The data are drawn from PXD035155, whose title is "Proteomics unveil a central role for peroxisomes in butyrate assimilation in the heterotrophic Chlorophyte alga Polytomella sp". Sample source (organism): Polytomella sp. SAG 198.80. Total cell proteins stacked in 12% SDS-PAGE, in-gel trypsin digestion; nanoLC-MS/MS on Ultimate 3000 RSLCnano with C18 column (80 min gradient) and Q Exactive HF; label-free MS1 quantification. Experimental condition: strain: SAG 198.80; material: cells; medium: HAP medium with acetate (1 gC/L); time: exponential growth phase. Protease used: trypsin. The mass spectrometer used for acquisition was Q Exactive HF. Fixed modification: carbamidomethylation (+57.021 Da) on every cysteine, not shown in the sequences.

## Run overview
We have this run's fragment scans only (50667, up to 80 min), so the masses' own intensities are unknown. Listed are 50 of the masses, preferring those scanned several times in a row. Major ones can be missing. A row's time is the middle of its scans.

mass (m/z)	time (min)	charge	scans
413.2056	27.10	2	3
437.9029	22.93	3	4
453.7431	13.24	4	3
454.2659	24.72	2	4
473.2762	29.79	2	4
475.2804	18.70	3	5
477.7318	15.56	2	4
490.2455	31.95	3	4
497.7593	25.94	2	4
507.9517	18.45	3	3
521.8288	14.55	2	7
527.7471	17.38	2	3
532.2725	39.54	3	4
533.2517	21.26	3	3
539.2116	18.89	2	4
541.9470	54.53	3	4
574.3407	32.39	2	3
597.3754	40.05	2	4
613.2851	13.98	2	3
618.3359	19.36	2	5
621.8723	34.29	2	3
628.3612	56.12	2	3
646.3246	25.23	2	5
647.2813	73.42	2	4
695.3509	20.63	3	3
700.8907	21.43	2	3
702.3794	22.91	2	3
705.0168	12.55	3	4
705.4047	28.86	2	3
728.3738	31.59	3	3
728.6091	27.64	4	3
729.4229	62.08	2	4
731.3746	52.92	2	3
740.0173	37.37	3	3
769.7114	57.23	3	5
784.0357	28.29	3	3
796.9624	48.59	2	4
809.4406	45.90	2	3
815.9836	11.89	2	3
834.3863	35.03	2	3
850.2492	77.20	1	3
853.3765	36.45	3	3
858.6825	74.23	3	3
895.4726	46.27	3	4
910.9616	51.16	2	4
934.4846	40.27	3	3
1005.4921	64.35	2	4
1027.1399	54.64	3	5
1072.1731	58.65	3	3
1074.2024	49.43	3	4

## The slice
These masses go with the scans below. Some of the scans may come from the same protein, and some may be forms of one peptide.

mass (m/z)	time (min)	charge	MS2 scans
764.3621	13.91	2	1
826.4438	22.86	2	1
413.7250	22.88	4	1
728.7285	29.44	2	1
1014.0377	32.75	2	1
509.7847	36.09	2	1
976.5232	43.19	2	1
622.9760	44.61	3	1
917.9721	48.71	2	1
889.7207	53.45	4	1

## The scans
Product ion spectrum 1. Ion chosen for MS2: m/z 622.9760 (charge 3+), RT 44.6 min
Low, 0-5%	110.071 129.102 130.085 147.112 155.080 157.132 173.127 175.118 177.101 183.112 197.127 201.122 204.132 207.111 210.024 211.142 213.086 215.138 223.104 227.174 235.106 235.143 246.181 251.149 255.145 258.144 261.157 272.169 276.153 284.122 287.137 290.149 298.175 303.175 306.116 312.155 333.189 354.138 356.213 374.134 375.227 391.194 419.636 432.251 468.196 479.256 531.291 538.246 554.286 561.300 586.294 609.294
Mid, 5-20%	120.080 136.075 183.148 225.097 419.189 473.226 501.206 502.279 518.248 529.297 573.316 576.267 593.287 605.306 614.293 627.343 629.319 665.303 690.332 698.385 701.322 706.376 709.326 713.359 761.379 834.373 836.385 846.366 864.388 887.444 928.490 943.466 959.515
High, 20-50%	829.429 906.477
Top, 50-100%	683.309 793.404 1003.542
Marked peaks:
  147.11 y1
  276.15 y2
  375.23 y3
  593.29 y4
  706.38 y5
  793.40 y6
  906.48 y7
  1003.54 y8
  502.28 y8^2+
  225.10 b2
  354.14 b3
  501.21 b4
  614.29 b5
  701.32 b6
  864.39 b7
  129.10 y1-18
  130.09 y1-17
  258.14 y2-18
  576.27 y4-17
  683.31 b6-18
  846.37 b7-18
  586.29 a5
  836.39 a7
  173.13 int(IS-28)
  183.11 int(IS-18)
  183.15 int(PI-28)
  201.12 int(IS)
  211.14 int(PI)
  261.16 int(FI)
  298.18 int(PIS)
  419.19 int(SLW[Dioxidation])
  110.07 immonium H
  120.08 immonium F
  136.08 immonium Y
Assignment: HSEFISYPISLW[Dioxidation]VEK
How sure: 90%
Runners-up: none in contention
From: Histidine kinase/HSP90-like ATPase domain-containing protein (PPAR00522_LOCUS4346, A0A7S0UNZ3, Polytomella parva)

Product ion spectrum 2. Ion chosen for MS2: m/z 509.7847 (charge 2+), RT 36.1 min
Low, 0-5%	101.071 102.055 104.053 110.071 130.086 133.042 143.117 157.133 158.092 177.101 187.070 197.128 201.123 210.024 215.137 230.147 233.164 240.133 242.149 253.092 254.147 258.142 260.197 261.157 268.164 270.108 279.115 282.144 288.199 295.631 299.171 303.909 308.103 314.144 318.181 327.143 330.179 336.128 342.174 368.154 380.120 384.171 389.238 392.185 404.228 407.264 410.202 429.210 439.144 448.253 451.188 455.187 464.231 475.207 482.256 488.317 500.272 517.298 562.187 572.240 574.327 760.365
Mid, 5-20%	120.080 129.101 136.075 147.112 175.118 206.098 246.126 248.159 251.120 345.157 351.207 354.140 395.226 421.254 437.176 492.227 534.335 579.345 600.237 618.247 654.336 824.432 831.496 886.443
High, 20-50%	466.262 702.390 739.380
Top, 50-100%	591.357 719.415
Marked peaks:
  175.12 y1
  421.25 y3
  534.34 y4
  591.36 y5
  719.42 y6
  187.07 b2
  158.09 y1-17
  404.23 y3-17
  574.33 y5-17
  702.39 y6-17
  282.14 b3-18
  410.20 b4-18
  102.06 a1
  233.16 int(LF-28)
  242.15 int(LQ)
  261.16 int(LF)
  299.17 int(GLQ)
  318.18 int(GLF)
  101.07 immonium Q
  120.08 immonium F
Assignment: EGLQGLFVR
How sure: 99%
Runners-up: none in contention
From: Mitochondrial carrier protein (PPAR00522_LOCUS7139, A0A7S0USL9, Polytomella parva)

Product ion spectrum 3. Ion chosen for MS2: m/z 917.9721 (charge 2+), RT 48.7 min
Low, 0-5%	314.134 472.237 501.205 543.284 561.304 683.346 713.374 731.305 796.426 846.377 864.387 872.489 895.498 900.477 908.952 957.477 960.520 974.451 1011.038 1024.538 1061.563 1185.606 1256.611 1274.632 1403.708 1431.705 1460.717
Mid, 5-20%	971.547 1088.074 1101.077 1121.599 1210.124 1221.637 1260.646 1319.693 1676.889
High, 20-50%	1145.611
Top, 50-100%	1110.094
Compared with scan 1, the neutral mass is about 31.98 Da lighter. The peaks in common include scan 1's b4 and b7. Shifted by that mass: scan 1's y4 to 561.30, y8 to 971.55.
Marked peaks:
  561.30 y4
  971.55 y8
  1221.64 y10
  501.21 b4
  864.39 b7
  1274.63 b11
  1460.72 b12
  543.28 y4-18
  846.38 b7-18
  1256.61 b11-18
  908.95 p-18^2+
Assignment: HSEFISYPISLWVEK
How sure: 90%
Runners-up: none in contention
From: Histidine kinase/HSP90-like ATPase domain-containing protein (PPAR00522_LOCUS4346, A0A7S0UNZ3, Polytomella parva)

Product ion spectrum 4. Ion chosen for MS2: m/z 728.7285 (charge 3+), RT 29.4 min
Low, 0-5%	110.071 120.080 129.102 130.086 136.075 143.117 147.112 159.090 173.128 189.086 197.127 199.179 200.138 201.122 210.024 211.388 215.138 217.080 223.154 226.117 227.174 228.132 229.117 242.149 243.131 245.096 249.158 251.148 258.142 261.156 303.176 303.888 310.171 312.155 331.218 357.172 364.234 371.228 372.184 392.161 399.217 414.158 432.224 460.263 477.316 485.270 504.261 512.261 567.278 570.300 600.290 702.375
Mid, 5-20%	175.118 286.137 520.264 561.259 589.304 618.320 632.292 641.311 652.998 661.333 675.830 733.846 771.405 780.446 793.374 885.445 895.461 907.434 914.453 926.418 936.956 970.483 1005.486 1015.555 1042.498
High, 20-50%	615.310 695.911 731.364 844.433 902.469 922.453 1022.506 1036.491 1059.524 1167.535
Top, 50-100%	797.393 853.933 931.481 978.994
Marked peaks:
  175.12 y1
  331.22 y2
  460.26 y3
  589.30 y4
  702.38 y5
  618.32 y9^2+
  675.83 y10^2+
  797.39 y12^2+
  853.93 y13^2+
  922.45 y14^2+
  615.31 y14^3+
  978.99 y15^2+
  227.17 b2
  477.32 b4
  970.48 y15-17^2+
  199.18 a2
  357.17 int(DQL)
  364.23 int(ILH)
  110.07 immonium H
  136.08 immonium Y
Assignment: IILHLKDDQLEYLEERR with an M+1 precursor
How sure: 99%
Runners-up: none in contention
From: Histidine kinase/HSP90-like ATPase domain-containing protein (PPAR00522_LOCUS4346, A0A7S0UNZ3, Polytomella parva)

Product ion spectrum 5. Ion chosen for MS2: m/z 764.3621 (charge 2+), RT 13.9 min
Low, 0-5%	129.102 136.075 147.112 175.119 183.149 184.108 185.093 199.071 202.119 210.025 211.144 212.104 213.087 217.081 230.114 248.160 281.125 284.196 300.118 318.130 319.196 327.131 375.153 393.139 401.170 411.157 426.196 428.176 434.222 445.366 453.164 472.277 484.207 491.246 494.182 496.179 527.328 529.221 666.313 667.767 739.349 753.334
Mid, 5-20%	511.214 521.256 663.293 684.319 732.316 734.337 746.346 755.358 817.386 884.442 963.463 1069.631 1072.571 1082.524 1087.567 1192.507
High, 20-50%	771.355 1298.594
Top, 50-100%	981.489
Marked peaks:
  147.11 y1
  248.16 y2
  319.20 y3
  434.22 y4
  521.26 y5
  684.32 y6
  771.36 y7
  884.44 y8
  981.49 y9
  491.25 y9^2+
  1082.52 y10
  1298.59 y12
  230.11 b2
  129.10 y1-18
  666.31 y6-18
  753.33 y7-18
  963.46 y9-18
  212.10 b2-18
  213.09 b2-17
  300.12 b3-17
  428.18 b4-18
  529.22 b5-18
  739.35 b7-18
  1192.51 b11-17
  202.12 a2
  755.36 p-18^2+
  183.15 int(PI-28)
  199.07 int(SE-18)
  211.14 int(PI)
  217.08 int(SE)
  318.13 int(TSE)
  375.15 int(SDAT)
  453.16 int(SYSD)
  663.29 int(PISYSD)
  136.08 immonium Y
Assignment: QTSETPISYSDATK
How sure: 99%
Runners-up: none in contention
From: Mitochondrial carrier protein (PPAR00522_LOCUS7139, A0A7S0USL9, Polytomella parva)

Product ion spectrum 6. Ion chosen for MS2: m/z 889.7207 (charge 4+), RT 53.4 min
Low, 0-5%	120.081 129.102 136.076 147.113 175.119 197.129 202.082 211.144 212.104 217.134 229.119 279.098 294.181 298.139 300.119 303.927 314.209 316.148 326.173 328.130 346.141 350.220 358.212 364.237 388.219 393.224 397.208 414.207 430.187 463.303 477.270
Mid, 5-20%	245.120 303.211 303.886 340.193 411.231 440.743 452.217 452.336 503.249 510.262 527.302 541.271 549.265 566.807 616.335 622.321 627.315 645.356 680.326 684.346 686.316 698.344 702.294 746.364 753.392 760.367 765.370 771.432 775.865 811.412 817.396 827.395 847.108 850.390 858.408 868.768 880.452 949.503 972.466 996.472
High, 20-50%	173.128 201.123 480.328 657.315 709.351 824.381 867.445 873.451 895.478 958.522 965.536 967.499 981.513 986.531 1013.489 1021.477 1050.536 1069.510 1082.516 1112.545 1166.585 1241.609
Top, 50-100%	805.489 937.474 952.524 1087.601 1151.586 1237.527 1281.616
Marked peaks:
  147.11 y1
  452.22 y4
  622.32 y6
  709.35 y7
  824.38 y8
  937.47 y9
  1050.54 y10
  1151.59 y11
  981.51 y19^2+
  1087.60 y21^2+
  201.12 b2
  314.21 b3
  645.36 b17^3+
  129.10 y1-18
  388.22 y4-64
  867.45 y17-17^2+
  411.23 b4-18
  958.52 b17-18^2+
  173.13 a2
  298.14 int(LDS-18)
  316.15 int(LDS)
  350.22 int(HIV)
  364.24 int(IHI)
  463.30 int(IHIV)
  503.25 int(PELY)
  616.34 int(PELYI)
  753.39 int(PELYIH)
  136.08 immonium Y
Assignment: SLLDSNPELYIHIVPNKAEGTLTLIDSGIGM[Oxidation]TK
How sure: 90%
Runners-up: none in contention
From: Histidine kinase/HSP90-like ATPase domain-containing protein (PPAR00522_LOCUS4346, A0A7S0UNZ3, Polytomella parva)

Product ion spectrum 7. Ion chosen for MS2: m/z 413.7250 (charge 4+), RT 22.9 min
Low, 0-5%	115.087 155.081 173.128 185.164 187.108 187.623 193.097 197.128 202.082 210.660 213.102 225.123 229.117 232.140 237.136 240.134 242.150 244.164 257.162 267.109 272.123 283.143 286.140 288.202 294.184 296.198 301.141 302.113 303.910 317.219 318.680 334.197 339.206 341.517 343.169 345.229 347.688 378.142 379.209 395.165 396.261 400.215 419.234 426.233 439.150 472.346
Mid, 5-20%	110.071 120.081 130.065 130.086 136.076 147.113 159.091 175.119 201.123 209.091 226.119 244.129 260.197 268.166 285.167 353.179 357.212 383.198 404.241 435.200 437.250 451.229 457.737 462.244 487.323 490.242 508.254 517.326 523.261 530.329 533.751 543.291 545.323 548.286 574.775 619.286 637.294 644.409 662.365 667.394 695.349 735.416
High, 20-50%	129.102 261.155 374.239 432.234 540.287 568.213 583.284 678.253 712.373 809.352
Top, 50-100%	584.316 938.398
Marked peaks:
  147.11 y1
  261.16 y2
  374.24 y3
  187.62 y3^2+
  487.32 y4
  244.16 y4^2+
  357.21 b3
  735.42 b6
  583.28 b9^2+
  129.10 y1-18
  130.09 y1-17
  244.13 y2-17
  339.21 b3-18
  574.78 b9-17^2+
  379.21 int(IQH)
  395.17 int(QHE)
  568.21 int(HEWD)
  110.07 immonium H
  159.09 immonium W
Assignment: VKEIQHEWDLLNK
How sure: 99%
Runners-up: none in contention
From: Histidine kinase/HSP90-like ATPase domain-containing protein (PPAR00522_LOCUS4346, A0A7S0UNZ3, Polytomella parva)

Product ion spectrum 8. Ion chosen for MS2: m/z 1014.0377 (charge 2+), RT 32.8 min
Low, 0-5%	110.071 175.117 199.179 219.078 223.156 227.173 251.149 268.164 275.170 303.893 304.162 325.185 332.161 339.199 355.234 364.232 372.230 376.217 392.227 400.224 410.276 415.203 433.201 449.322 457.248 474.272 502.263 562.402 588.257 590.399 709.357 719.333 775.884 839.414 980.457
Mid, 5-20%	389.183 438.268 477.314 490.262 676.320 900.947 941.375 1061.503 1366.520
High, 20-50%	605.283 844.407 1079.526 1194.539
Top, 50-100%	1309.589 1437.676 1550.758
Marked peaks:
  175.12 y1
  304.16 y2
  433.20 y3
  1079.53 y8
  1194.54 y9
  1309.59 y10
  1437.68 y11
  719.33 y11^2+
  1550.76 y12
  775.88 y12^2+
  844.41 y13^2+
  900.95 y14^2+
  227.17 b2
  477.31 b4
  590.40 b5
  199.18 a2
  449.32 a4
  562.40 a5
  223.16 int(LH-28)
  251.15 int(LH)
  364.23 int(ILH)
  110.07 immonium H
Assignment: IILHLKDDQLEYLEER
How sure: 99%
Runners-up: none in contention
From: Histidine kinase/HSP90-like ATPase domain-containing protein (PPAR00522_LOCUS4346, A0A7S0UNZ3, Polytomella parva)

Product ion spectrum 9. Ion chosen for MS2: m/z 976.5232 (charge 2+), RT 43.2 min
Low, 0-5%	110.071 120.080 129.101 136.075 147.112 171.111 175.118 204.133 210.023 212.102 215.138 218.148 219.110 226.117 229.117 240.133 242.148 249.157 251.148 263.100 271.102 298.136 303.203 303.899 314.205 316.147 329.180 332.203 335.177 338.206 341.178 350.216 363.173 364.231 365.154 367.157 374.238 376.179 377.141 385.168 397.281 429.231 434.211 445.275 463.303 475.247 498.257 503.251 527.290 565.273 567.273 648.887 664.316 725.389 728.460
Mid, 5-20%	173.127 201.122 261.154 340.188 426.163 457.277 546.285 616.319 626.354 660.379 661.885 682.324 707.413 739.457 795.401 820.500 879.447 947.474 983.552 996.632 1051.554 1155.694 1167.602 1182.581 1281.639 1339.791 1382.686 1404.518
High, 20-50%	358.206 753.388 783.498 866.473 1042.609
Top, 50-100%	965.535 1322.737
Compared with scan 6, the neutral mass is about 1603.82 Da lighter. Shared peaks include scan 6's b2, b3 and y1.
Marked peaks:
  147.11 y1
  261.15 y2
  358.21 y3
  457.28 y4
  707.41 y6
  820.50 y7
  983.55 y8
  1322.74 y11
  201.12 b2
  314.21 b3
  429.23 b4
  1382.69 b12
  129.10 y1-18
  341.18 y3-17
  498.26 b5-18
  173.13 a2
  298.14 int(LDS-18)
  316.15 int(LDS)
  350.22 int(HIV)
  364.23 int(IHI)
  463.30 int(IHIV)
  527.29 int(LYIH)
  753.39 int(PELYIH)
  110.07 immonium H
  136.08 immonium Y
Assignment: SLLDSNPELYIHIVPNK
How sure: 99%
Runners-up: none in contention
From: Histidine kinase/HSP90-like ATPase domain-containing protein (PPAR00522_LOCUS4346, A0A7S0UNZ3, Polytomella parva)

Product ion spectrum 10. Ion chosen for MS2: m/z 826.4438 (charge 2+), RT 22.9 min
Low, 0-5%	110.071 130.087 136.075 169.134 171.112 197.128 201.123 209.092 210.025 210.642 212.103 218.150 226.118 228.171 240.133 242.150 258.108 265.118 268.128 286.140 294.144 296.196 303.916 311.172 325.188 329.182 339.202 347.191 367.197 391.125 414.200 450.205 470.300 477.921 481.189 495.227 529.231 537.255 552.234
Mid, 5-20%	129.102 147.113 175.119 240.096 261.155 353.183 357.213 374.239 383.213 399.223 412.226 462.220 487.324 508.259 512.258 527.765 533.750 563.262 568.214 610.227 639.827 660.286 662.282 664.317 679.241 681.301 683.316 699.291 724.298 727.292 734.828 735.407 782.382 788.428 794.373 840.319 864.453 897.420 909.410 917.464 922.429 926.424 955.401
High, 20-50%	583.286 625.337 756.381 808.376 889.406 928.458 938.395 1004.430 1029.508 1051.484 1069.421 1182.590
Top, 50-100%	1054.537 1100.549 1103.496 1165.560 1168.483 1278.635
Same neutral mass as scan 7, at another charge and at about the same time. Recurring here: that scan's b3, b6, b9^2+, y1, y2, y3 and y4.
Marked peaks:
  147.11 y1
  261.16 y2
  374.24 y3
  487.32 y4
  788.43 y6
  917.46 y7
  1054.54 y8
  527.77 y8^2+
  1182.59 y9
  228.17 b2
  357.21 b3
  470.30 b4
  735.41 b6
  864.45 b7
  1165.56 b9
  583.29 b9^2+
  1278.64 b10
  639.83 b10^2+
  129.10 y1-18
  130.09 y1-17
  339.20 b3-18
  568.21 int(HEWD)
  110.07 immonium H
Assignment: VKEIQHEWDLLNK
How sure: 99%
Runners-up: none in contention
From: Histidine kinase/HSP90-like ATPase domain-containing protein (PPAR00522_LOCUS4346, A0A7S0UNZ3, Polytomella parva)

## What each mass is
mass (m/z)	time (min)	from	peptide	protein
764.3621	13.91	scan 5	QTSETPISYSDATK	Mitochondrial carrier protein (A0A7S0USL9)
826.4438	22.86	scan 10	VKEIQHEWDLLNK	Histidine kinase/HSP90-like ATPase domain-containing protein (A0A7S0UNZ3)
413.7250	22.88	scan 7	VKEIQHEWDLLNK	Histidine kinase/HSP90-like ATPase domain-containing protein (A0A7S0UNZ3)
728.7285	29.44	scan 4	IILHLKDDQLEYLEERR with an M+1 precursor	Histidine kinase/HSP90-like ATPase domain-containing protein (A0A7S0UNZ3)
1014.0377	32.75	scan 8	IILHLKDDQLEYLEER	Histidine kinase/HSP90-like ATPase domain-containing protein (A0A7S0UNZ3)
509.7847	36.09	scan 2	EGLQGLFVR	Mitochondrial carrier protein (A0A7S0USL9)
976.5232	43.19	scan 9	SLLDSNPELYIHIVPNK	Histidine kinase/HSP90-like ATPase domain-containing protein (A0A7S0UNZ3)
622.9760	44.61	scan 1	HSEFISYPISLW[Dioxidation]VEK	Histidine kinase/HSP90-like ATPase domain-containing protein (A0A7S0UNZ3)
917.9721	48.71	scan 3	HSEFISYPISLWVEK	Histidine kinase/HSP90-like ATPase domain-containing protein (A0A7S0UNZ3)
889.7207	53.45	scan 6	SLLDSNPELYIHIVPNKAEGTLTLIDSGIGM[Oxidation]TK	Histidine kinase/HSP90-like ATPase domain-containing protein (A0A7S0UNZ3)

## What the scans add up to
- Scans 1, 3, 4, 6, 7, 8, 9 and 10: 6 peptides of Histidine kinase/HSP90-like ATPase domain-containing protein (PPAR00522_LOCUS4346, A0A7S0UNZ3, Polytomella parva). These scans cover residues 55-87, 174-190, 198-212 and 256-268 of its 274 residues.
- Scans 2 and 5: 2 peptides of Mitochondrial carrier protein (PPAR00522_LOCUS7139, A0A7S0USL9, Polytomella parva). These scans cover residues 228-241 and 247-255 of its 287 residues.